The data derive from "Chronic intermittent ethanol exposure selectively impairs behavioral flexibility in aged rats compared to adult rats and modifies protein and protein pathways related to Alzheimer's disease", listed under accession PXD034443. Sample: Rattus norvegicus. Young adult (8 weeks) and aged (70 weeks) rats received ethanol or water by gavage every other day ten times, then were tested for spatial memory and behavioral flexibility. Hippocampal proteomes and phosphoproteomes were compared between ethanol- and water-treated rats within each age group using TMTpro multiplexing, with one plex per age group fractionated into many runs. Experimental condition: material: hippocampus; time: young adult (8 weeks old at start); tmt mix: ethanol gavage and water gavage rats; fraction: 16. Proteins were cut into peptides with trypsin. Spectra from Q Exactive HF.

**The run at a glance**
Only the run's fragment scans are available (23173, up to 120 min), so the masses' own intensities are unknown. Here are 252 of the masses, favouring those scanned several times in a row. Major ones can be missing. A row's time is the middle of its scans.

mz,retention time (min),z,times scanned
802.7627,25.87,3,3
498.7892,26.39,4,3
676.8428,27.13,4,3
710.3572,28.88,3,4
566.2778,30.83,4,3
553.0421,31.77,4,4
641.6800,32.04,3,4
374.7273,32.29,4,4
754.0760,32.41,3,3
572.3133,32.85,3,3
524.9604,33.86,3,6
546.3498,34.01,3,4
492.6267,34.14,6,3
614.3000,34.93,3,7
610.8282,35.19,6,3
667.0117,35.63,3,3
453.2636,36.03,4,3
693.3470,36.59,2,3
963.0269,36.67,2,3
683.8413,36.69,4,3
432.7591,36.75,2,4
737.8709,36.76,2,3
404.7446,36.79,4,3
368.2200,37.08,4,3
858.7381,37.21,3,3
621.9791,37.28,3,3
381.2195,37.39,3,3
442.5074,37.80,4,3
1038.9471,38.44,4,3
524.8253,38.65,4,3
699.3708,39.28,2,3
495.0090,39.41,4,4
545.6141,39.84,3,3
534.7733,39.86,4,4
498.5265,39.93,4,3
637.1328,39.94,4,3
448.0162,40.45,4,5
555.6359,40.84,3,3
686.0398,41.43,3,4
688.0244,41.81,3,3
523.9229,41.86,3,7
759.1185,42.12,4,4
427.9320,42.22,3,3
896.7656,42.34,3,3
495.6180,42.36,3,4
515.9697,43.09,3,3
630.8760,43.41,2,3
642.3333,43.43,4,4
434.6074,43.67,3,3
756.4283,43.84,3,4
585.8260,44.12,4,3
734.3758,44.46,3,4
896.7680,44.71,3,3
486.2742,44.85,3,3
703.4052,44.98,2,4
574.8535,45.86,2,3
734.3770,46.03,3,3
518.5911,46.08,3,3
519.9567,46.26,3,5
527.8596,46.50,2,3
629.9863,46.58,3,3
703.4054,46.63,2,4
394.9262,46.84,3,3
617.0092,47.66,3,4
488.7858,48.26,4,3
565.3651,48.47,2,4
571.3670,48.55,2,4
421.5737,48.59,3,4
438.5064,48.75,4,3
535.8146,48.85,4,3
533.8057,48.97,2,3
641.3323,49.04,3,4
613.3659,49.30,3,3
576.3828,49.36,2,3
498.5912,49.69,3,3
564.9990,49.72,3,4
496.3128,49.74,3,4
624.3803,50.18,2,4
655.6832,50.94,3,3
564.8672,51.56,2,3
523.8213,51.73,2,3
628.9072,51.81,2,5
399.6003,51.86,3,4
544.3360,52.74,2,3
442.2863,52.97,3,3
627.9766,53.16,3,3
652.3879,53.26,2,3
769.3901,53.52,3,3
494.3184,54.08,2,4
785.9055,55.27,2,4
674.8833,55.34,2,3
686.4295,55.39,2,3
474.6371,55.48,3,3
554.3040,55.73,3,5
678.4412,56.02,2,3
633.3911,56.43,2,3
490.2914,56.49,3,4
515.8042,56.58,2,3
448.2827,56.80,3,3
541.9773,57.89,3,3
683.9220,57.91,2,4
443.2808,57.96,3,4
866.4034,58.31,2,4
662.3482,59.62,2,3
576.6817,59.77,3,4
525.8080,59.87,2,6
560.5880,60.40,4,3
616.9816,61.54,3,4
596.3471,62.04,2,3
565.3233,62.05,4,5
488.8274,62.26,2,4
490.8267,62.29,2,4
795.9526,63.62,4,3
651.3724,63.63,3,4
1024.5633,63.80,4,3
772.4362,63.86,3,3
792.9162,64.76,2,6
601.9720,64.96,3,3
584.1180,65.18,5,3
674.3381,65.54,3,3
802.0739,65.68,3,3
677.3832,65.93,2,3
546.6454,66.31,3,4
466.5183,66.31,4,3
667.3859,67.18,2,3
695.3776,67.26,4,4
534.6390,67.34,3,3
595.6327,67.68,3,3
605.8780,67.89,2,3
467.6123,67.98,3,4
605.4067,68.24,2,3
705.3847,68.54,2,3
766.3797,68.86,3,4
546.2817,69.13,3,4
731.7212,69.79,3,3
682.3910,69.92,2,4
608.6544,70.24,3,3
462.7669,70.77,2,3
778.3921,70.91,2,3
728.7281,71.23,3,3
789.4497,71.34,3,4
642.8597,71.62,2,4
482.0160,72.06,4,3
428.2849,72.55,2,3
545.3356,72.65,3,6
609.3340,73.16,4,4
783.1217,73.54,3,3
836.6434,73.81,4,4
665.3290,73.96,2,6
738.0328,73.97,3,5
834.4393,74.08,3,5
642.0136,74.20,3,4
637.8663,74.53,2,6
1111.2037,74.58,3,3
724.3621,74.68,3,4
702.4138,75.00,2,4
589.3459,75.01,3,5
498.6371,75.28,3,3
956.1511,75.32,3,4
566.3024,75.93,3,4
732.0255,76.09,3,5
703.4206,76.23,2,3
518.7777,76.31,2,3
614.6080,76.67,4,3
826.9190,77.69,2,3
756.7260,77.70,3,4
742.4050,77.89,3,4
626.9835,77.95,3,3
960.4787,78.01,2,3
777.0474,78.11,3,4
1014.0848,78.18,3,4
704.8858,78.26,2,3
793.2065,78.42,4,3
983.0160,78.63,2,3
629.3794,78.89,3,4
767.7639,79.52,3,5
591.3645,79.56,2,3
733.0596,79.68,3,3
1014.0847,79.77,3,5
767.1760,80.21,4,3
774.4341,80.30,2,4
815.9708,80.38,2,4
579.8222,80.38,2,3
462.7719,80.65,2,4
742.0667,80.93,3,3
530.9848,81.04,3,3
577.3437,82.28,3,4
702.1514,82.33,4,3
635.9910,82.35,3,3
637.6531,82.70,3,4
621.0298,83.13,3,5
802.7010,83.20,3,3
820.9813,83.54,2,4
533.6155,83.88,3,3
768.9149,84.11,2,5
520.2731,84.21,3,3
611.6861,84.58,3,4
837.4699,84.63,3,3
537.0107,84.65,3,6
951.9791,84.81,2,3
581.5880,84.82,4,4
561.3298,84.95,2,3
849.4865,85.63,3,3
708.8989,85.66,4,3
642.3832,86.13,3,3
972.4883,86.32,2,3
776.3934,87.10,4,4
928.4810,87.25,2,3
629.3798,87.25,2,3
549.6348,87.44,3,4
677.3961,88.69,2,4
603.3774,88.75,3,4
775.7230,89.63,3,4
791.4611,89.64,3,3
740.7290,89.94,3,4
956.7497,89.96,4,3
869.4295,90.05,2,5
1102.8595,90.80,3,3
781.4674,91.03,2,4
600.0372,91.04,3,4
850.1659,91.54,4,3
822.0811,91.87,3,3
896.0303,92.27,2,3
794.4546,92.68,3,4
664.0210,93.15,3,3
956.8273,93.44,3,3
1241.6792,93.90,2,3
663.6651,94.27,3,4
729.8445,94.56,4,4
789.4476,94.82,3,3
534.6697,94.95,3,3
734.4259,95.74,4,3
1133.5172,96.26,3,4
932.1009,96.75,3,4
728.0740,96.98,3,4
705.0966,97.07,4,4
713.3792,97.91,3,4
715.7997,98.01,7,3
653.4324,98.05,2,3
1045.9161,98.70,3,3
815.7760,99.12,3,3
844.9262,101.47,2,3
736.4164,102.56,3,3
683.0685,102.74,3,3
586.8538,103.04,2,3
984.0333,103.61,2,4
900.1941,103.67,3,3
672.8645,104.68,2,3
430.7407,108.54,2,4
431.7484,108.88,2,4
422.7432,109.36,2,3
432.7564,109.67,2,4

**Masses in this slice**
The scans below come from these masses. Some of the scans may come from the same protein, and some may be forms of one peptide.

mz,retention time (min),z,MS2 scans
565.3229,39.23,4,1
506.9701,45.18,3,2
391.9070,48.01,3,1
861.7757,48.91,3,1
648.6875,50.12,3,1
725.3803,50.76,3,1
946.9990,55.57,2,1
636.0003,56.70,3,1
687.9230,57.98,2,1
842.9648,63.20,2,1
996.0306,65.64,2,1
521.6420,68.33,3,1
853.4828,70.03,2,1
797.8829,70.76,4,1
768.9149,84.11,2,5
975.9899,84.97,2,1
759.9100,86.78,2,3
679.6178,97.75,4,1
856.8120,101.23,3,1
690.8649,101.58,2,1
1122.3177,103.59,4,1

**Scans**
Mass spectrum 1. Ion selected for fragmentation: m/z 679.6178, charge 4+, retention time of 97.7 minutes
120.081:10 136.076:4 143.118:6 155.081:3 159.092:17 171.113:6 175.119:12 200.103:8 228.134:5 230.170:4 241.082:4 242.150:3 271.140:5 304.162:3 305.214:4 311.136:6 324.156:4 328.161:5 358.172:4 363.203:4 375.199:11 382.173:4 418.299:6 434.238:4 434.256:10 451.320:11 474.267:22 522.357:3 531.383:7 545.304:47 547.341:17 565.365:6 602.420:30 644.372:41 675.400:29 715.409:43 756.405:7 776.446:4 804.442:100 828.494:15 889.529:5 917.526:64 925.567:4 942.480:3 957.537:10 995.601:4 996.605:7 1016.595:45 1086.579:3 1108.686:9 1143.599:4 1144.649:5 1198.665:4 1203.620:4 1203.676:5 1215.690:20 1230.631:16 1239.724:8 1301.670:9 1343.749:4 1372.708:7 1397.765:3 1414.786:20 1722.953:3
Explained peaks: y(1) +R = 175.119, y(2) +E = 304.162, y(3) +A = 375.199, y(4) +V = 474.267, y(5) +A = 545.304, y(6) +V = 644.372, y(7) +A = 715.409, y(8) +L = 828.494, y(9) +E = 957.537, y(10) +E = 1086.579, y(11) +G = 1143.599, y(12) +S = 1230.631, y(13) +A = 1301.670, y(14) +A = 1372.708, b(1) +[TMTpro]-E = 434.256, b(2) +L = 547.341, b(3) +Q = 675.400, b(4) +E = 804.442, b(5) +L = 917.526, b(6) +V = 1016.595, b(7) +Q = 1144.649, b(8) +A = 1215.690, b(9) +Q = 1343.749, b(10) +A = 1414.786, y(3)-NH3 = 358.172, b(8)-NH3 = 1198.665, b(10)-NH3 = 1397.765, a(4) = 776.446, a(5) = 889.529, AV-CO internal = 143.118, AV internal = 171.113, QA internal = 200.103, VQ internal = 228.134, LQ internal = 242.150, AQA internal = 271.140, QAQ internal = 328.161, tag ion = 305.214
Candidates, best first:
- [TMTpro]-ELQELVQAQAASGEELAVAVAER 0.99
Protein: Retinaldehyde-binding protein 1 (Rlbp1, A6JC48)

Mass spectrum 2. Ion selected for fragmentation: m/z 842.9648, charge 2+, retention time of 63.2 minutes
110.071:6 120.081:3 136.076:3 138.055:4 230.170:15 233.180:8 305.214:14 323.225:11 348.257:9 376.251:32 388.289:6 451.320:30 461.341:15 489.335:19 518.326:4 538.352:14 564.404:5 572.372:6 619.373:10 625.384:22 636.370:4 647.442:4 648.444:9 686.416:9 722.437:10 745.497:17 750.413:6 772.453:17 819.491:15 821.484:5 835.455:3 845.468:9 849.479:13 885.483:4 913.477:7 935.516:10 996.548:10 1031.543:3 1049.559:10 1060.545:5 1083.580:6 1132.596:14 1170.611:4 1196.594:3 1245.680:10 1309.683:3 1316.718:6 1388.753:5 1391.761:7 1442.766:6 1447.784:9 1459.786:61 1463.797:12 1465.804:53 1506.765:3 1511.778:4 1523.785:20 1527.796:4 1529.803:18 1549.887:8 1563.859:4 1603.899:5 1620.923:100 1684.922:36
Explained peaks: y(1) +K[TMTpro] = 451.320, y(2) +S = 538.352, y(3) +S = 625.384, y(4) +F = 772.453, y(5) +Y = 935.516, y(6) +N = 1049.559, y(7) +M[Oxidation] = 1196.594, y(8) +I = 1309.683, b(1) +[TMTpro]-A = 376.251, b(2) +I = 489.335, b(3) +M[Oxidation] = 636.370, b(4) +N = 750.413, b(5) +Y = 913.477, b(6) +F = 1060.545, y(6)-H2O = 1031.543, y(7)-CH4SO = 1132.596, y(8)-CH4SO = 1245.680, b(3)-CH4SO = 572.372, b(4)-CH4SO = 686.416, b(5)-CH4SO = 849.479, b(6)-CH4SO = 996.548, b(7)-CH4SO = 1083.580, b(8)-CH4SO = 1170.611, a(1) = 348.257, a(2) = 461.341, a(5) = 885.483, prec = 1684.922, imm. F = 120.081, imm. Y = 136.076, tag ion = 305.214
Candidates, best first:
- [TMTpro]-AIM[Oxidation]NYFSSK[TMTpro] 0.99
Protein: Glutathione S-transferase A6 (Gsta6, Q6AXY0)

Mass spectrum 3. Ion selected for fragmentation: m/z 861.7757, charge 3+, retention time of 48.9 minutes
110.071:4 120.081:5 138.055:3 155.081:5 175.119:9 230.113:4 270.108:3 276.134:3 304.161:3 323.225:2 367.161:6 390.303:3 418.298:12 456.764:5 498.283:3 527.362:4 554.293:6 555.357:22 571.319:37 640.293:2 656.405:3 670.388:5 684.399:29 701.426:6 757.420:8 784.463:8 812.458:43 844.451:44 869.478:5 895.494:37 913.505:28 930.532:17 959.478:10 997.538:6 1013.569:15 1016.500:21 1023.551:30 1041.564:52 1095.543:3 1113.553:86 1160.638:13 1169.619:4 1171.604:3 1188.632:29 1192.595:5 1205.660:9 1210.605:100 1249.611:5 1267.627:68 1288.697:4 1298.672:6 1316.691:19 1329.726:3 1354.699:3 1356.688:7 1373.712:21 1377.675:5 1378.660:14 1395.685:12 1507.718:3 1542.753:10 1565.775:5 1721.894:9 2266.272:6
Explained peaks: y(1) +R = 175.119, y(2) +E = 304.161, y(5) +PAV = 571.319, y(6) +V = 670.388, y(7) +S = 757.420, y(8) +S = 844.451, y(9) +D = 959.478, y(10) +G = 1016.500, y(11) +P = 1113.553, y(12) +P = 1210.605, y(13) +G = 1267.627, y(14) +Q = 1395.685, y(15) +F = 1542.753, b(1) +[TMTpro]-L = 418.298, b(2) +H = 555.357, b(3) +E = 684.399, b(4) +Q = 812.458, b(5) +T = 913.505, b(6) +Q = 1041.564, b(7) +F = 1188.632, b(8) +Q = 1316.691, b(9) +G = 1373.712, y(5)-NH3 = 554.293, y(11)-H2O = 1095.543, y(12)-H2O = 1192.595, y(13)-H2O = 1249.611, y(14)-H2O = 1377.675, y(14)-NH3 = 1378.660, b(5)-H2O = 895.494, b(6)-H2O = 1023.551, b(7)-NH3 = 1171.604, b(8)-H2O = 1298.672, b(9)-NH3 = 1356.688, a(1) = 390.303, a(2) = 527.362, a(3) = 656.405, a(4) = 784.463, a(6) = 1013.569, a(7) = 1160.638, a(8) = 1288.697, GP internal = 155.081, QT internal = 230.113, PGD internal = 270.108, QF internal = 276.134, PPGD internal = 367.161, imm. H = 110.071, imm. F = 120.081
Candidates, best first:
- [TMTpro]-LHEQTQFQGPPGDSSVPAVER 0.99
Protein: Regulating synaptic membrane exocytosis protein 2 (Rims2, Q9JIS1)

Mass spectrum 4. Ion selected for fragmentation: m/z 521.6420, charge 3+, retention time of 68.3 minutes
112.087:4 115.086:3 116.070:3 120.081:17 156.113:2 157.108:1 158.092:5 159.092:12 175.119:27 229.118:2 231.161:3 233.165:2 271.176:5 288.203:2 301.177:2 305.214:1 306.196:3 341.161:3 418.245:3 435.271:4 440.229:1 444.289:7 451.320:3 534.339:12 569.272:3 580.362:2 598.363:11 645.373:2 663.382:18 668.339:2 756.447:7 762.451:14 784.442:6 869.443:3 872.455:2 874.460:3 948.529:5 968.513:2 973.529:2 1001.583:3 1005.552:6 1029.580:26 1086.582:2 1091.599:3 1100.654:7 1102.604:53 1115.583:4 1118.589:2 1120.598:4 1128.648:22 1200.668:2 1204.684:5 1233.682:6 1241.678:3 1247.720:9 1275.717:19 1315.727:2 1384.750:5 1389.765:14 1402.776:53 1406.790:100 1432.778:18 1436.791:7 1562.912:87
Explained peaks: y(1) +R = 175.119, y(2) +I = 288.203, y(3) +F = 435.271, y(4) +V = 534.339, y(5) +E = 663.382, y(6) +V = 762.451, y(7) +W = 948.529, y(8) +G = 1005.552, y(9) +P = 1102.604, b(1)^2+ +[TMTpro]-R = 231.161, b(6) = 1029.580, b(7) +V = 1128.648, b(8) +F = 1275.717, y(1)-H2O = 157.108, y(1)-NH3 = 158.092, y(2)-NH3 = 271.176, y(3)-NH3 = 418.245, y(5)-H2O = 645.373, b(3)-NH3 = 598.363, b(4)-NH3 = 784.442, a(6) = 1001.583, a(7) = 1100.654, a(8) = 1247.720, prec = 1562.912, VE internal = 229.118, PGW internal = 341.161, PGWV internal = 440.229, PGWVE internal = 569.272, PGWVEV internal = 668.339, imm. R-NH3 = 112.087, imm. F = 120.081, imm. W = 159.092, tag ion = 305.214
Candidates, best first:
- [TMTpro]-RPGWVEVFIR 0.99
Protein: Mitochondrial antiviral-signaling protein (Mavs, Q66HG9)

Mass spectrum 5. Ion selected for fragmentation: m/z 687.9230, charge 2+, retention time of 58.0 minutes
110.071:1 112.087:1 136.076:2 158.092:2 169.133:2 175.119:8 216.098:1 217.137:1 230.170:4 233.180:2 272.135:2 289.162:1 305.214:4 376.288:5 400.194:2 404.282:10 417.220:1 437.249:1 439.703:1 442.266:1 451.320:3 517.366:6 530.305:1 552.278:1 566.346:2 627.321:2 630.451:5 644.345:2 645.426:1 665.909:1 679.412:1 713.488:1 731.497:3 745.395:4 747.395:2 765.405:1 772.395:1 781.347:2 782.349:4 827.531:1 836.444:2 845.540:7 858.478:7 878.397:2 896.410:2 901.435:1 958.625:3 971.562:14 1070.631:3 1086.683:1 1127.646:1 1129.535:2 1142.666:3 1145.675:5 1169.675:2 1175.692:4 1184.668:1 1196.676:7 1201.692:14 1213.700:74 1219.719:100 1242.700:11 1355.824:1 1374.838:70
Explained peaks: y(1) +R = 175.119, y(2) +N = 289.162, y(3) +Q = 417.220, y(4) +I = 530.305, y(5) +N = 644.345, y(6) +T = 745.395, y(7) +L = 858.478, y(8) +I = 971.562, b(1) +[TMTpro]-V = 404.282, b(2) +I = 517.366, b(3) +L = 630.451, b(4) +T = 731.497, b(5) +N = 845.540, b(6) +I = 958.625, b(7) +Q = 1086.683, y(1)-NH3 = 158.092, y(2)-NH3 = 272.135, y(3)-NH3 = 400.194, y(5)-NH3 = 627.321, b(4)-H2O = 713.488, b(5)-H2O = 827.531, a(1) = 376.288, prec-NH3^2+ = 679.412, prec = 1374.838, ILTN internal = 442.266, imm. R-NH3 = 112.087, tag ion = 305.214
Candidates, best first:
- [TMTpro]-VILTNIQNR 0.99
Protein: Tetratricopeptide repeat protein 7B (Ttc7b, A0A8I6A7F1)

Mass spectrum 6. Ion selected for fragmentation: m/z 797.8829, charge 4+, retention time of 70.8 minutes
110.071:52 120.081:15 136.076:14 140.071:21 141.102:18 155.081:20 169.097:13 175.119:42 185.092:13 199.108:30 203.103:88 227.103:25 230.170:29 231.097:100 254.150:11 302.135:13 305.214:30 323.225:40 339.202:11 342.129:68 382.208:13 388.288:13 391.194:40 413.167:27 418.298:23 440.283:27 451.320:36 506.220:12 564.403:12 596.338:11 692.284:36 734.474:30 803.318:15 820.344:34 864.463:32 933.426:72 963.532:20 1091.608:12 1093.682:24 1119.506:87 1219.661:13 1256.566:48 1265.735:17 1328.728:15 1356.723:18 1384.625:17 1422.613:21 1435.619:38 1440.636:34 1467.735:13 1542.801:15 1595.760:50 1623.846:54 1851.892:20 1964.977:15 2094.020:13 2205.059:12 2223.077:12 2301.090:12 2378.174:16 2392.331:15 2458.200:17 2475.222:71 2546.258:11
Explained peaks: y(1) +R = 175.119, y(3) +SE = 391.194, y(4) +D = 506.220, y(6) +GE = 692.284, y(7) +Q = 820.344, y(8) +L = 933.426, y(9) +W = 1119.506, y(10) +H = 1256.566, y(11) +Q = 1384.625, y(7)-NH3 = 803.318, PGV internal = 254.150, PED internal = 342.129, PGVQ internal = 382.208, APED internal = 413.167, imm. H = 110.071, imm. Y = 136.076, tag ion = 305.214
Candidates, best first:
- [TMTpro]-TEAPEDAPGVQELYQHWLQGEDSER 0.90
Protein: Cytosolic iron-sulfur assembly component 3 (Ciao3, Q5BK18)

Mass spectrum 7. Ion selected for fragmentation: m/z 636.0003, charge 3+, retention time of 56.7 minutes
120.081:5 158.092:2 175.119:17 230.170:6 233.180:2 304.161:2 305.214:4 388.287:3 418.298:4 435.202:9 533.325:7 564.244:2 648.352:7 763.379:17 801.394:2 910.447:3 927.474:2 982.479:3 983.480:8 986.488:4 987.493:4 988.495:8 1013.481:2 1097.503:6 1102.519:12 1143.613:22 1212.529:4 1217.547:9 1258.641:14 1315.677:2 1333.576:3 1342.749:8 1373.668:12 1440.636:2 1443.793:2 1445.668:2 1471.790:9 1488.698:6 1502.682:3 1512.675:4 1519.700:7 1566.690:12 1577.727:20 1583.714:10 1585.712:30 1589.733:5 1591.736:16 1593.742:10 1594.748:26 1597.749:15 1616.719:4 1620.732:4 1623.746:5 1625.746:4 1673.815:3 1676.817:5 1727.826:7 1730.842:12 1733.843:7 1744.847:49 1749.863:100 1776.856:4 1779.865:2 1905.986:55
Explained peaks: y(1) +R = 175.119, y(2) +E = 304.161, y(3) +M = 435.202, y(4) +E = 564.244, y(6) +FK[TMTpro] = 1143.613, y(7) +D = 1258.641, y(8) +D = 1373.668, y(9) +D = 1488.698, b(1) +[TMTpro]-L = 418.298, b(2) +D = 533.325, b(3) +D = 648.352, b(4) +D = 763.379, b(5) +F = 910.447, b(6) +K[TMTpro] = 1342.749, b(7) +E = 1471.790, y(1)-NH3 = 158.092, a(7) = 1443.793, prec = 1905.986, imm. F = 120.081, tag ion = 305.214
Candidates, best first:
- [TMTpro]-LDDDFK[TMTpro]EMER 0.99
Protein: Endophilin-A1 (Sh3gl2, O35179)

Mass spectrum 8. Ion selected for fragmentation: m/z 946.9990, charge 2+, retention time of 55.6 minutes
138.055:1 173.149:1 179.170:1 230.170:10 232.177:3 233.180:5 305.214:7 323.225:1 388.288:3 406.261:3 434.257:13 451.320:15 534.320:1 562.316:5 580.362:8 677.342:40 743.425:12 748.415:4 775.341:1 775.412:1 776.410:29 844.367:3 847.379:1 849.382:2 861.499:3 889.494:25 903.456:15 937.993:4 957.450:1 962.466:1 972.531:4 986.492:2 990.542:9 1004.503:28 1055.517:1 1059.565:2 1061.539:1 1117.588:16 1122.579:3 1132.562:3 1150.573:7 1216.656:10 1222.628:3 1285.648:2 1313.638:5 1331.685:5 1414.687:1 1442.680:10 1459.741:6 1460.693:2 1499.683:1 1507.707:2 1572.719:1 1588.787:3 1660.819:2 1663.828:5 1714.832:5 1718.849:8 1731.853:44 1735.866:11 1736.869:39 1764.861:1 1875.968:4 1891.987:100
Explained peaks: y(1) +K[TMTpro] = 451.320, y(2) +E = 580.362, y(3) +Y = 743.425, y(4) +C[Carbamidomethyl] = 903.456, y(5) +T = 1004.503, y(6) +I = 1117.588, y(7) +V = 1216.656, y(8) +D = 1331.685, y(9) +Q = 1459.741, b(1) +[TMTpro]-E = 434.257, b(2) +Q = 562.316, b(3) +D = 677.342, b(4) +V = 776.410, b(5) +I = 889.494, b(6) +T = 990.542, b(7) +C[Carbamidomethyl] = 1150.573, b(8) +Y = 1313.638, b(9) +E = 1442.680, y(5)-H2O = 986.492, b(6)-H2O = 972.531, b(7)-H2O = 1132.562, a(1) = 406.261, a(2) = 534.320, a(4) = 748.415, a(5) = 861.499, a(7) = 1122.579, a(8) = 1285.648, a(9) = 1414.687, prec-H2O^2+ = 937.993, tag ion = 305.214
Candidates, best first:
- [TMTpro]-EQDVITC[Carbamidomethyl]YEK[TMTpro] 0.99
Protein: Tetratricopeptide repeat protein 7B (Ttc7b, A0A8I6A7F1)

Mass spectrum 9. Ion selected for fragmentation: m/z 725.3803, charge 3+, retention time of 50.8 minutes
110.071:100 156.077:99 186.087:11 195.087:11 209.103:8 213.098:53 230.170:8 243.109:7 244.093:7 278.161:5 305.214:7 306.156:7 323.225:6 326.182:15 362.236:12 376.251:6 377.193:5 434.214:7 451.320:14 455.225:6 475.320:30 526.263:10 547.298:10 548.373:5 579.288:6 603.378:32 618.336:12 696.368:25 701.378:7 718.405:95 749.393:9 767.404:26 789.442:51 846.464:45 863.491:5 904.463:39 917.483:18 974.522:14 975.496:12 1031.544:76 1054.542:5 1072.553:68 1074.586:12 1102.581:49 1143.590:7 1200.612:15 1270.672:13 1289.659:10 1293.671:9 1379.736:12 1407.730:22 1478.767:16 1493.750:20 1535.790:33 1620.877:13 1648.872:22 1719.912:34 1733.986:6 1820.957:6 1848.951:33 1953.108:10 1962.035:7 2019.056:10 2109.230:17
Explained peaks: y(1) +H = 156.077, y(2) +G = 213.098, y(3) +L = 326.182, y(4) +E = 455.225, y(5) +A = 526.263, y(7) +GL = 696.368, y(8) +A = 767.404, y(9) +H = 904.463, y(10) +A = 975.496, y(11) +P = 1072.553, y(12) +A = 1143.590, y(13) +G = 1200.612, b(1) +[TMTpro]-G = 362.236, b(2) +L = 475.320, b(3) +Q = 603.378, b(4) +D = 718.405, b(5) +A = 789.442, b(6) +G = 846.464, b(7) +Q = 974.522, b(8) +G = 1031.544, b(9) +A = 1102.581, b(11) +PA = 1270.672, b(12) +H = 1407.730, b(13) +A = 1478.767, b(14) +G = 1535.790, b(15) +L = 1648.872, b(16) +A = 1719.912, b(17) +E = 1848.951, b(18) +L = 1962.035, b(19) +G = 2019.056, y(2)-H2O = 195.087, y(8)-H2O = 749.393, y(11)-H2O = 1054.542, b(4)-NH3 = 701.378, a(9) = 1074.586, a(12) = 1379.736, a(15) = 1620.877, a(17) = 1820.957, GQ internal = 186.087, AH internal = 209.103, GQG internal = 243.109, QD internal = 244.093, PAH internal = 306.156, APAH internal = 377.193, PAHAG internal = 434.214, PAHAGL internal = 547.298, imm. H = 110.071, tag ion = 305.214
Candidates, best first:
- [TMTpro]-GLQDAGQGAPAHAGLAELGH 0.99
Protein: Pre-B-cell leukemia transcription factor-interacting protein 1 (Pbxip1, A2VD12)

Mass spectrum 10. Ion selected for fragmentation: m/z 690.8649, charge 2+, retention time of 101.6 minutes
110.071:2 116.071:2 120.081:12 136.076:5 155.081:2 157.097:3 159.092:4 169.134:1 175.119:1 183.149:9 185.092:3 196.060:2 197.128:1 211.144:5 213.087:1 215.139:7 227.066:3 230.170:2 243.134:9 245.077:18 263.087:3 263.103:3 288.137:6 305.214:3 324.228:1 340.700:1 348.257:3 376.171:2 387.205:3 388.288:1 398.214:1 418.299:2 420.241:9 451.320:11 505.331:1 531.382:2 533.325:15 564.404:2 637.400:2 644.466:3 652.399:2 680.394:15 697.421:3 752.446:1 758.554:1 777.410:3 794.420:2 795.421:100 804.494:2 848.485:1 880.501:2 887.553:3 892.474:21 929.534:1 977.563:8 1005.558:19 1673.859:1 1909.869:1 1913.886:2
Explained peaks: y(2) +ED = 263.087, y(3) +I = 376.171, b(1) +[TMTpro]-D = 420.241, b(2) +L = 533.325, b(3) +F = 680.394, b(4) +D = 795.421, b(5) +P = 892.474, b(6) +I = 1005.558, y(2)-H2O = 245.077, b(4)-H2O = 777.410, a(2) = 505.331, a(3) = 652.399, a(6) = 977.563, PI-CO internal = 183.149, DP-CO internal = 185.092, PI internal = 211.144, DP internal = 213.087, IE-CO internal = 215.139, IE internal = 243.134, FD internal = 263.103, PII internal = 324.228, imm. F = 120.081, tag ion = 305.214
Candidates, best first:
- [TMTpro]-DLFDPIIED 0.99
Protein: Creatine kinase B-type (Ckb, P07335)

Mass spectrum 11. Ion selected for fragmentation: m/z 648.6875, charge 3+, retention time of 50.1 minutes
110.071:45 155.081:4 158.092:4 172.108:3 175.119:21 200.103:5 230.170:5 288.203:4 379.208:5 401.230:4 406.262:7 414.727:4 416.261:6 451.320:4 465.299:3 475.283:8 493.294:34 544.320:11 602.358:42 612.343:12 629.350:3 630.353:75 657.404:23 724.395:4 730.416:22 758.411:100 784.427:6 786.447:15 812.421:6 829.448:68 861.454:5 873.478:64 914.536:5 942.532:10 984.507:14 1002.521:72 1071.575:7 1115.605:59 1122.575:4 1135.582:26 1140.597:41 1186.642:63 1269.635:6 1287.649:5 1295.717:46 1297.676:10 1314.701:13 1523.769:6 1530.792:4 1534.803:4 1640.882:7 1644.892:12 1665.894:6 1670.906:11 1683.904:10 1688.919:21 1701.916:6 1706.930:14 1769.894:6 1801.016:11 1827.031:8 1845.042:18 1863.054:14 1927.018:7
Explained peaks: y(1) +R = 175.119, y(2) +L = 288.203, y(3) +Q = 416.261, y(4) +Q = 544.320, y(5) +L = 657.404, y(6) +E = 786.447, y(7) +S = 873.478, y(8) +E = 1002.521, y(9) +L = 1115.605, y(10) +A = 1186.642, y(11) +Q = 1314.701, b(1) +[TMTpro]-T = 406.262, b(2) +S = 493.294, b(3) +H = 630.353, b(4) +Q = 758.411, b(5) +A = 829.448, b(6) +L = 942.532, b(7) +E = 1071.575, b(9) +SE = 1287.649, y(1)-NH3 = 158.092, y(8)-H2O = 984.507, y(11)-NH3 = 1297.676, b(2)-H2O = 475.283, b(3)-H2O = 612.343, b(5)-NH3 = 812.421, b(8)-H2O = 1140.597, b(9)-H2O = 1269.635, a(2) = 465.299, a(3) = 602.358, a(4) = 730.416, a(6) = 914.536, QA-CO internal = 172.108, QA internal = 200.103, imm. H = 110.071
Candidates, best first:
- [TMTpro]-TSHQALESELQQLR 0.99
Protein: Pre-B-cell leukemia transcription factor-interacting protein 1 (Pbxip1, A2VD12)

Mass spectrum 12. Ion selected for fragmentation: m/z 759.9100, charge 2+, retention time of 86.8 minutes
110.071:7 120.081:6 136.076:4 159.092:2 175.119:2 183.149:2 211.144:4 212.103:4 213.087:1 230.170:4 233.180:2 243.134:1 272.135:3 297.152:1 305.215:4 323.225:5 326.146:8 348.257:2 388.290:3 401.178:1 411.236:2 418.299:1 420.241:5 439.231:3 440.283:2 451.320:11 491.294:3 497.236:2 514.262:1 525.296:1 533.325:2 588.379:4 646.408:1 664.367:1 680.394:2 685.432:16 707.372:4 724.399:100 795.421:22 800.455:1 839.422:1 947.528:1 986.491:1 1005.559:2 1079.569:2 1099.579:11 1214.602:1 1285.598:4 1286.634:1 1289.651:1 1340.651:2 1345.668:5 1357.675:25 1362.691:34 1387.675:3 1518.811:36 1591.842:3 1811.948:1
Relative to scan 10, this peptide measures about 138.09 Da heavier. Recurring here: scan 10's b(1), b(2), b(3), b(4) and b(6). Shifted by that mass: scan 10's y(2) to 401.178 (y(3) here), y(3) to 514.262 (y(4) here).
Explained peaks: y(1) +R = 175.119, y(2) +D[Dehydrated] = 272.135, y(3) +E = 401.178, y(4) +I = 514.262, y(6) +PI = 724.399, y(7) +D = 839.422, y(8) +F = 986.491, y(9) +L = 1099.579, b(1) +[TMTpro]-D = 420.241, b(2) +L = 533.325, b(3) +F = 680.394, b(4) +D = 795.421, b(6) +PI = 1005.559, y(4)-NH3 = 497.236, y(6)-NH3 = 707.372, prec = 1518.811, PI-CO internal = 183.149, PI internal = 211.144, DP internal = 213.087, IE internal = 243.134, imm. F = 120.081, tag ion = 305.215
Candidates, best first:
- [TMTpro]-DLFDPIIED[Dehydrated]R 0.75
- [TMTpro]-DLFDPIIE[Dehydrated]DR 0.15
Positional isomers that this scan does not fully resolve.
Protein: Creatine kinase B-type (Ckb, P07335)

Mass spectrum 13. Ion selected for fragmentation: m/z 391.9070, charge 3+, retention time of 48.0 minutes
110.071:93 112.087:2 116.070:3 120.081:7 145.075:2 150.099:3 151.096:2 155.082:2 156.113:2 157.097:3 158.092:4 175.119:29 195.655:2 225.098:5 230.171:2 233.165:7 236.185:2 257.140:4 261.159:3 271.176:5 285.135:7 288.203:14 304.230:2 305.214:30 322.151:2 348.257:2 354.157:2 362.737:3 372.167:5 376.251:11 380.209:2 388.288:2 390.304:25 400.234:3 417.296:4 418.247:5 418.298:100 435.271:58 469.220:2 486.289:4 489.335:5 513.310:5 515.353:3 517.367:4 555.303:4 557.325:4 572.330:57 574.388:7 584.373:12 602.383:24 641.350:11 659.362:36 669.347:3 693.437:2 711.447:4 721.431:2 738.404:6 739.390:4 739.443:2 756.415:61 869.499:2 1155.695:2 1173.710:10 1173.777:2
Explained peaks: y(1) +R = 175.119, y(2) +L = 288.203, y(3) +F = 435.271, y(4) +H = 572.330, y(5) +S = 659.362, y(6) +P = 756.415, b(1) +[TMTpro]-L = 418.298, b(2) +P = 515.353, b(3) +S = 602.383, b(4) +H = 739.443, y(1)-NH3 = 158.092, y(2)-NH3 = 271.176, y(3)-NH3 = 418.247, y(4)-NH3 = 555.303, y(5)-H2O = 641.350, y(6)-H2O = 738.404, y(6)-NH3 = 739.390, b(3)-H2O = 584.373, b(4)-H2O = 721.431, a(1) = 390.304, a(3) = 574.388, a(4) = 711.447, prec = 1173.710, SH internal = 225.098, FL-CO internal = 233.165, HF-CO internal = 257.140, FL internal = 261.159, HF internal = 285.135, PSH internal = 322.151, SHF-H2O internal = 354.157, SHF internal = 372.167, PSHF internal = 469.220, imm. H = 110.071, imm. R-NH3 = 112.087, imm. F = 120.081, tag ion = 305.214
Candidates, best first:
- [TMTpro]-LPSHFLR 0.99
Protein: Large ribosomal subunit protein bL28m (Mrpl28, A0A8I6AFT9)

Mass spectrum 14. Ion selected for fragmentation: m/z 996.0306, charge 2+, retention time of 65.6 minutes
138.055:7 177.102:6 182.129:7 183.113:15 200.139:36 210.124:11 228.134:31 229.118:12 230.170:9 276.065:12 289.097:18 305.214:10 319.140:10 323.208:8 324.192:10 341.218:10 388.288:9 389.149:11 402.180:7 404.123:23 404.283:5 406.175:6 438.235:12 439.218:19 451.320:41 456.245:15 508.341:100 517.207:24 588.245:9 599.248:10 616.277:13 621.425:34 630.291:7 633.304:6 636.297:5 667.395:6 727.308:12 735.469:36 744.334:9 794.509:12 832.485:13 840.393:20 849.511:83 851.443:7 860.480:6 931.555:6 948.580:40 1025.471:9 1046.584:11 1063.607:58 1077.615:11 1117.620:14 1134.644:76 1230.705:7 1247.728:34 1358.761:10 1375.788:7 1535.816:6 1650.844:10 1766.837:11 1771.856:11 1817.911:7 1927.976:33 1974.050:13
Explained peaks: y(1) +K[TMTpro] = 451.320, y(2) +G = 508.341, y(3) +L = 621.425, y(4) +N = 735.469, y(5) +N = 849.511, y(6) +V = 948.580, y(7) +D = 1063.607, y(8) +A = 1134.644, y(9) +L = 1247.728, y(10) +Q = 1375.788, y(11) +C[Carbamidomethyl] = 1535.816, y(12) +D = 1650.844, b(2) +QV = 228.134, b(3) +I = 341.218, b(4) +D = 456.245, b(5) +C[Carbamidomethyl] = 616.277, b(6) +Q = 744.334, y(5)-NH3 = 832.485, y(6)-NH3 = 931.555, y(7)-NH3 = 1046.584, y(8)-NH3 = 1117.620, y(9)-NH3 = 1230.705, y(10)-NH3 = 1358.761, b(2)-H2O = 210.124, b(3)-H2O = 323.208, b(3)-NH3 = 324.192, b(4)-H2O = 438.235, b(4)-NH3 = 439.218, b(5)-NH3 = 599.248, b(6)-NH3 = 727.308, b(7)-NH3 = 840.393, b(9)-H2O = 1025.471, a(2) = 200.139, ID internal = 229.118, DC[Carbamidomethyl] internal = 276.065, C[Carbamidomethyl]Q internal = 289.097, IDC[Carbamidomethyl] internal = 389.149, C[Carbamidomethyl]QL internal = 402.180, DC[Carbamidomethyl]Q internal = 404.123, IDC[Carbamidomethyl]Q internal = 517.207, tag ion = 305.214
Candidates, best first:
- QVIDC[Carbamidomethyl]QLADVNNLGK[TMTpro] 0.99
Protein: Cytosol aminopeptidase (Lap3, Q68FS4)

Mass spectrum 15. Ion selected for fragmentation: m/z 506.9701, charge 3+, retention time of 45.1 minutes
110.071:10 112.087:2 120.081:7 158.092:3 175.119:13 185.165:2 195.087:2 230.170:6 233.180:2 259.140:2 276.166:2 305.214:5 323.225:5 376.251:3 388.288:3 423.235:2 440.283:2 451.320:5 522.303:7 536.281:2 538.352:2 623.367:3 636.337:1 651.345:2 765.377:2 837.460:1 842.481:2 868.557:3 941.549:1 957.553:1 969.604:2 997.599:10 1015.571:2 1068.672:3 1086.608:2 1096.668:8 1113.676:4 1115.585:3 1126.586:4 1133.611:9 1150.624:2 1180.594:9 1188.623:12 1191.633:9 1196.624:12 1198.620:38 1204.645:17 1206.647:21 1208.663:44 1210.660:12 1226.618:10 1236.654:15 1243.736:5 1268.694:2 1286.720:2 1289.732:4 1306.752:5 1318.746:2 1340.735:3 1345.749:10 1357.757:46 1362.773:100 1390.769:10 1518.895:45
Explained peaks: y(1) +R = 175.119, y(2) +T = 276.166, y(3) +F = 423.235, y(4) +V = 522.303, y(5) +E = 651.345, b(2) +[TMTpro]-MK[TMTpro] = 868.557, b(3) +E = 997.599, b(4) +V = 1096.668, b(5) +F = 1243.736, y(1)-NH3 = 158.092, y(2)-NH3 = 259.140, a(3) = 969.604, a(4) = 1068.672, prec = 1518.895, imm. R-NH3 = 112.087, imm. F = 120.081, tag ion = 305.214
Candidates, best first:
- [TMTpro]-MK[TMTpro]EVFTR 0.85
- none of these 0.15
Protein: Creatine kinase B-type (Ckb, P07335)

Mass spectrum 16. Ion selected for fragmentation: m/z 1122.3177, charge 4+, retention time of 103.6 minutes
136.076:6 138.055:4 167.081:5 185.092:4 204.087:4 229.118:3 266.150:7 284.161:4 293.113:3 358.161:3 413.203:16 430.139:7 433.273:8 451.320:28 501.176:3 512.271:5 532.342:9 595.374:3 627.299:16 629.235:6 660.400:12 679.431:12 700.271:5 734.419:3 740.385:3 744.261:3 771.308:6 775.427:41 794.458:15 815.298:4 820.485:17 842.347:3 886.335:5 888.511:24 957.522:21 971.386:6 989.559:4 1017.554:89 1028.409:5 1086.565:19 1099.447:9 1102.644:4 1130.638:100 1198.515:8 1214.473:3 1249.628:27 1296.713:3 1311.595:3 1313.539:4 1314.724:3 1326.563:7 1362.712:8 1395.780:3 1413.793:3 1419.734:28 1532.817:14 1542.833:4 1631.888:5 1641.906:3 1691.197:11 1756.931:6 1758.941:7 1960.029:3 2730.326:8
Explained peaks: y(1) +K[TMTpro] = 451.320, y(3) +DL = 679.431, y(4) +D = 794.458, y(5) +Y = 957.522, y(6) +E = 1086.565, y(7) +Y = 1249.628, y(8) +L = 1362.712, y(9) +G = 1419.734, y(10) +L = 1532.817, y(11) +V = 1631.888, y(15) = 1960.029, y(23) = 2730.326, b(1) +[TMTpro]-Q = 433.273, b(2) +V = 532.342, b(3) +Q = 660.400, b(4) +D = 775.427, b(5) +L = 888.511, b(6) +E = 1017.554, b(7) +L = 1130.638, b(9) +PS = 1314.724, b(10) +V = 1413.793, b(11) +E = 1542.833, b(12) +V = 1641.906, b(13) +D = 1756.931, b(9)-H2O = 1296.713, b(10)-H2O = 1395.780, a(6) = 989.559, a(7) = 1102.644, PS-H2O internal = 167.081, PS internal = 185.092, DL internal = 229.118, PSV-H2O internal = 266.150, PSV internal = 284.161, YE internal = 293.113, DLE internal = 358.161, PSVE internal = 413.203, DPC[Carbamidomethyl]G internal = 430.139, PC[Carbamidomethyl]GDA internal = 501.176, PSVEV internal = 512.271, PSVEVD internal = 627.299, PC[Carbamidomethyl]GDAQ internal = 629.235, imm. Y = 136.076
Candidates, best first:
- [TMTpro]-QVQDLELPSVEVDPC[Carbamidomethyl]GDAQAAAEGAVLGLYEYDDLK[TMTpro] 0.99
Protein: Cytosol aminopeptidase (Lap3, Q68FS4)

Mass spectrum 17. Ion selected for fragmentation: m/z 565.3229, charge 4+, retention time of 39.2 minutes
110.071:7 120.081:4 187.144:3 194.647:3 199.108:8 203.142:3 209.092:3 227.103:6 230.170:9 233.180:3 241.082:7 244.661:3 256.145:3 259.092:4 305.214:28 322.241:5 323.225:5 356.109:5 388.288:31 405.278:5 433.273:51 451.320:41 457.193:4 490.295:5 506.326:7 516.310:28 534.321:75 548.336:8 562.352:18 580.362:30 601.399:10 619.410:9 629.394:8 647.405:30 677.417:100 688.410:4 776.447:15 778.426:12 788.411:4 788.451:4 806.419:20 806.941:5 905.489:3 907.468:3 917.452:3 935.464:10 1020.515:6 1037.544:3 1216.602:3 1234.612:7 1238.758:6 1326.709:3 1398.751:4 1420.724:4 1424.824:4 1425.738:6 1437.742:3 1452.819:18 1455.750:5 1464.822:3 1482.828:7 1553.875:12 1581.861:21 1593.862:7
Explained peaks: y(1) +K[TMTpro] = 451.320, y(2) +E = 580.362, y(3) +P = 677.417, y(5) +K[TMTpro]E = 1238.758, y(7) +ED = 1482.828, b(1) +[TMTpro]-Q = 433.273, b(2) +T = 534.321, b(3) +I = 647.405, b(4) +E = 776.447, b(5) +E = 905.489, b(6) +D = 1020.515, b(7) +K[TMTpro] = 1452.819, b(8) +E = 1581.861, y(2)-H2O = 562.352, y(4)-H2O = 788.451, y(7)-H2O = 1464.822, y(8)-H2O = 1593.862, b(2)-H2O = 516.310, b(3)-H2O = 629.394, a(1) = 405.278, a(2) = 506.326, a(3) = 619.410, a(7) = 1424.824, a(8) = 1553.875, EP-CO internal = 199.108, EP-H2O internal = 209.092, EP internal = 227.103, EE-H2O internal = 241.082, EE internal = 259.092, DK[TMTpro] internal = 548.336, EEDK[TMTpro] internal = 806.419, tag ion = 305.214
Candidates, best first:
- [TMTpro]-QTIEEDK[TMTpro]EPEK[TMTpro] 0.99
Protein: Protein PALS1 (Pals1, B4F7E7)

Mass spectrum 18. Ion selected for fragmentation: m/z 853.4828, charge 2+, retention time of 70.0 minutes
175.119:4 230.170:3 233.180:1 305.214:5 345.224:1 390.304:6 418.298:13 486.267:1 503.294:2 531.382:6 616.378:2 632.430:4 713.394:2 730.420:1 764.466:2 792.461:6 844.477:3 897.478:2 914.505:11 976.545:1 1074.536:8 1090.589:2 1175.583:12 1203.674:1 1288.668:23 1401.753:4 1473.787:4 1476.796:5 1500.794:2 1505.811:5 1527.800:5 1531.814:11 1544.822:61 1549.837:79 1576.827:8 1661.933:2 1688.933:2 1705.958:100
Explained peaks: y(1) +R = 175.119, y(3) +GL = 345.224, y(5) +GT = 503.294, y(6) +L = 616.378, y(7) +N = 730.420, y(9) +PS = 914.505, y(10) +C[Carbamidomethyl] = 1074.536, y(11) +T = 1175.583, y(12) +L = 1288.668, b(1) +[TMTpro]-I = 418.298, b(2) +L = 531.382, b(3) +T = 632.430, b(4) +C[Carbamidomethyl] = 792.461, b(6) +PS = 976.545, b(7) +N = 1090.589, b(8) +L = 1203.674, y(5)-NH3 = 486.267, y(7)-NH3 = 713.394, y(9)-NH3 = 897.478, a(1) = 390.304, a(4) = 764.466, prec-H2O^2+ = 844.477, prec = 1705.958, tag ion = 305.214
Candidates, best first:
- [TMTpro]-ILTC[Carbamidomethyl]PSNLGTGLR 0.99
Protein: Creatine kinase B-type (Ckb, P07335) (or a close relative)

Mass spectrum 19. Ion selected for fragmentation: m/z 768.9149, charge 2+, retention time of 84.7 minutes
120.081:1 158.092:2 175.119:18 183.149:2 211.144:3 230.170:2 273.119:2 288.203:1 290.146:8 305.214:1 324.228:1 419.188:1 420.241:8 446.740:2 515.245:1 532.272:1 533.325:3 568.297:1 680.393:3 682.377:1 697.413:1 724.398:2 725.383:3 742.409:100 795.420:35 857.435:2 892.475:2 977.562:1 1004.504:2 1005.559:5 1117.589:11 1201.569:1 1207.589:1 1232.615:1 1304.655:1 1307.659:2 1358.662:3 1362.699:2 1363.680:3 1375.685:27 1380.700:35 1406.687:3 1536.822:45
Compared with scan 10, the neutral mass is about 156.10 Da heavier. Recurring here: scan 10's b(1), b(2), b(3), b(4), b(5) and b(6). Moved by the same mass: that scan's y(2) to 419.188 (y(3) here), y(3) to 532.272 (y(4) here).
Explained peaks: y(1) +R = 175.119, y(2) +D = 290.146, y(3) +E = 419.188, y(4) +I = 532.272, y(6) +PI = 742.409, y(7) +D = 857.435, y(8) +F = 1004.504, y(9) +L = 1117.589, b(1) +[TMTpro]-D = 420.241, b(2) +L = 533.325, b(3) +F = 680.393, b(4) +D = 795.420, b(5) +P = 892.475, b(6) +I = 1005.559, b(9) +IED = 1362.699, y(1)-NH3 = 158.092, y(2)-NH3 = 273.119, y(4)-NH3 = 515.245, y(6)-H2O = 724.398, y(6)-NH3 = 725.383, a(6) = 977.562, prec = 1536.822, PI-CO internal = 183.149, PI internal = 211.144, PII internal = 324.228, PIIED internal = 568.297, imm. F = 120.081, tag ion = 305.214
Candidates, best first:
- [TMTpro]-DLFDPIIEDR 0.99
Protein: Creatine kinase B-type (Ckb, P07335)

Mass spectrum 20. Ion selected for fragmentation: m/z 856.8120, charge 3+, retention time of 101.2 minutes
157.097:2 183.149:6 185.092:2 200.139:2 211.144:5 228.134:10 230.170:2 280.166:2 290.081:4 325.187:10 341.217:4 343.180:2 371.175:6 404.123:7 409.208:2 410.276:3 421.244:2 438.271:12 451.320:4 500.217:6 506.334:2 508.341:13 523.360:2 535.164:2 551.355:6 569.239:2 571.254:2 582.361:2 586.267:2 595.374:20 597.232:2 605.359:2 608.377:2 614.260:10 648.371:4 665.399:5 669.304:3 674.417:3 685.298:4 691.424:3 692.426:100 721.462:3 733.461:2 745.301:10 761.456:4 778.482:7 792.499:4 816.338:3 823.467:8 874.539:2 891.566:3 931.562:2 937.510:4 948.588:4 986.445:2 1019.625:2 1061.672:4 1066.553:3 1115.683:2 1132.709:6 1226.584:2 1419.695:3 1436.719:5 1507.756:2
Explained peaks: y(1) +K[TMTpro] = 451.320, y(2) +G = 508.341, y(3) +S = 595.374, y(4) +P = 692.426, y(5) +M = 823.467, y(6) +N = 937.510, y(7) +E = 1066.553, y(8) +C[Carbamidomethyl] = 1226.584, y(10) +PL = 1436.719, y(11) +A = 1507.756, b(2) +LN = 228.134, b(3) +L = 341.217, b(4) +P = 438.271, b(5) +I = 551.355, b(6) +N = 665.399, b(7) +I = 778.482, b(8) +I = 891.566, b(9) +G = 948.588, b(10) +L = 1061.672, b(11) +A = 1132.709, y(4)-H2O = 674.417, y(10)-NH3 = 1419.695, b(4)-NH3 = 421.244, b(6)-NH3 = 648.371, b(7)-NH3 = 761.456, b(8)-NH3 = 874.539, b(9)-NH3 = 931.562, b(11)-NH3 = 1115.683, a(2) = 200.139, a(4) = 410.276, a(5) = 523.360, PS-CO internal = 157.097, LP-CO internal = 183.149, PS internal = 185.092, LP internal = 211.144, C[Carbamidomethyl]E internal = 290.081, NLP internal = 325.187, PLC[Carbamidomethyl] internal = 371.175, C[Carbamidomethyl]EN internal = 404.123, PLC[Carbamidomethyl]E internal = 500.217, C[Carbamidomethyl]ENM internal = 535.164, PINIIG internal = 608.377, PLC[Carbamidomethyl]EN internal = 614.260, PLC[Carbamidomethyl]ENM internal = 745.301
Candidates, best first:
- LNLPINIIGLAPLC[Carbamidomethyl]ENMPSGK[TMTpro] 0.99
Protein: Cytosol aminopeptidase (Lap3, Q68FS4)

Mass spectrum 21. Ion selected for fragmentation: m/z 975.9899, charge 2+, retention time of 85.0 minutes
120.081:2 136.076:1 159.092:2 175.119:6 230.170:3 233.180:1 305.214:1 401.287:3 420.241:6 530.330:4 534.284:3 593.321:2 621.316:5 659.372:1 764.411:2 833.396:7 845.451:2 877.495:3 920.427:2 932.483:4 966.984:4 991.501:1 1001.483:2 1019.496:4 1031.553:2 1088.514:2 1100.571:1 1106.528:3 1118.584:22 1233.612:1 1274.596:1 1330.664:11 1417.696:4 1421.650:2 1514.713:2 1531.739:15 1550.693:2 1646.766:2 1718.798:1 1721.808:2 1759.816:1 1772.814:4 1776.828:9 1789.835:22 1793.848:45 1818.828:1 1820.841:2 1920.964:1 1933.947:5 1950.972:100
Explained peaks: y(1) +R = 175.119, y(3) +LL = 401.287, y(4) +E = 530.330, y(5) +E = 659.372, y(6) +W = 845.451, y(7) +S = 932.483, y(8) +V = 1031.553, y(9) +S = 1118.584, y(10) +D = 1233.612, y(11) +P = 1330.664, y(12) +S = 1417.696, y(13) +N = 1531.739, b(1) +[TMTpro]-D = 420.241, b(2) +N = 534.284, b(3) +S = 621.316, b(5) +PD = 833.396, b(6) +S = 920.427, b(7) +V = 1019.496, b(8) +S = 1106.528, b(10) +WE = 1421.650, b(11) +E = 1550.693, y(9)-H2O = 1100.571, y(13)-NH3 = 1514.713, b(7)-H2O = 1001.483, b(8)-H2O = 1088.514, b(9)-H2O = 1274.596, a(3) = 593.321, a(7) = 991.501, prec-H2O^2+ = 966.984, prec = 1950.972, imm. W = 159.092, tag ion = 305.214
Candidates, best first:
- [TMTpro]-DNSPDSVSWEELLR 0.99
Protein: Pre-B-cell leukemia transcription factor-interacting protein 1 (Pbxip1, A2VD12)

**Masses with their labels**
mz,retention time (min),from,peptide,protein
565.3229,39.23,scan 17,[TMTpro]-QTIEEDK[TMTpro]EPEK[TMTpro],Pals1
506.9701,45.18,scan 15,[TMTpro]-MK[TMTpro]EVFTR,Ckb
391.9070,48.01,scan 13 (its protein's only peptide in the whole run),[TMTpro]-LPSHFLR,Mrpl28 (rests on one peptide)
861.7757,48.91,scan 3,[TMTpro]-LHEQTQFQGPPGDSSVPAVER,Rims2
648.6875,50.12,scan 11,[TMTpro]-TSHQALESELQQLR,Pbxip1
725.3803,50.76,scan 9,[TMTpro]-GLQDAGQGAPAHAGLAELGH,Pbxip1
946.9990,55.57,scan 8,[TMTpro]-EQDVITC[Carbamidomethyl]YEK[TMTpro],Ttc7b
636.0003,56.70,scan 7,[TMTpro]-LDDDFK[TMTpro]EMER,Sh3gl2
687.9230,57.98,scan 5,[TMTpro]-VILTNIQNR,Ttc7b
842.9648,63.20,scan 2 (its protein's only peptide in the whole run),[TMTpro]-AIM[Oxidation]NYFSSK[TMTpro],Gsta6 (rests on one peptide)
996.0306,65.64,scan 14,QVIDC[Carbamidomethyl]QLADVNNLGK[TMTpro],Lap3
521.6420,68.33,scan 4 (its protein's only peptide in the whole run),[TMTpro]-RPGWVEVFIR,Mavs (rests on one peptide)
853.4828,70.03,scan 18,[TMTpro]-ILTC[Carbamidomethyl]PSNLGTGLR,Ckb (or a close relative)
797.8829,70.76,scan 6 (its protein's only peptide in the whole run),[TMTpro]-TEAPEDAPGVQELYQHWLQGEDSER,Ciao3 (rests on one peptide)
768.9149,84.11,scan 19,[TMTpro]-DLFDPIIEDR,Ckb
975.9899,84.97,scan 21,[TMTpro]-DNSPDSVSWEELLR,Pbxip1
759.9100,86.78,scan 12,[TMTpro]-DLFDPIIED[Dehydrated]R (site uncertain),Ckb
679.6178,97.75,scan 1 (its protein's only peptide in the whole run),[TMTpro]-ELQELVQAQAASGEELAVAVAER,Rlbp1 (rests on one peptide)
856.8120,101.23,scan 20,LNLPINIIGLAPLC[Carbamidomethyl]ENMPSGK[TMTpro],Lap3
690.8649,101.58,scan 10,[TMTpro]-DLFDPIIED,Ckb
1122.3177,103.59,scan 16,[TMTpro]-QVQDLELPSVEVDPC[Carbamidomethyl]GDAQAAAEGAVLGLYEYDDLK[TMTpro],Lap3

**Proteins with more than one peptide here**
- Scans 5 and 8: 2 peptides of Tetratricopeptide repeat protein 7B (Ttc7b, A0A8I6A7F1). These scans cover residues 169-178 and 193-201 of its 914 residues.
- Scans 9, 11 and 21: 3 peptides of Pre-B-cell leukemia transcription factor-interacting protein 1 (Pbxip1, A2VD12). These scans cover residues 318-331, 411-430 and 557-570 of its 722 residues.
- Scans 10, 12, 15, 18 and 19: 4 peptides of Creatine kinase B-type (Ckb, P07335). These scans cover residues 87-96, 246-252 and 280-292 of its 381 residues. 1 of the peptides could also come from a close relative.
- Scans 14, 16 and 20: 3 peptides of Cytosol aminopeptidase (Lap3, Q68FS4). These scans cover residues 131-166, 322-342 and 441-455 of its 519 residues.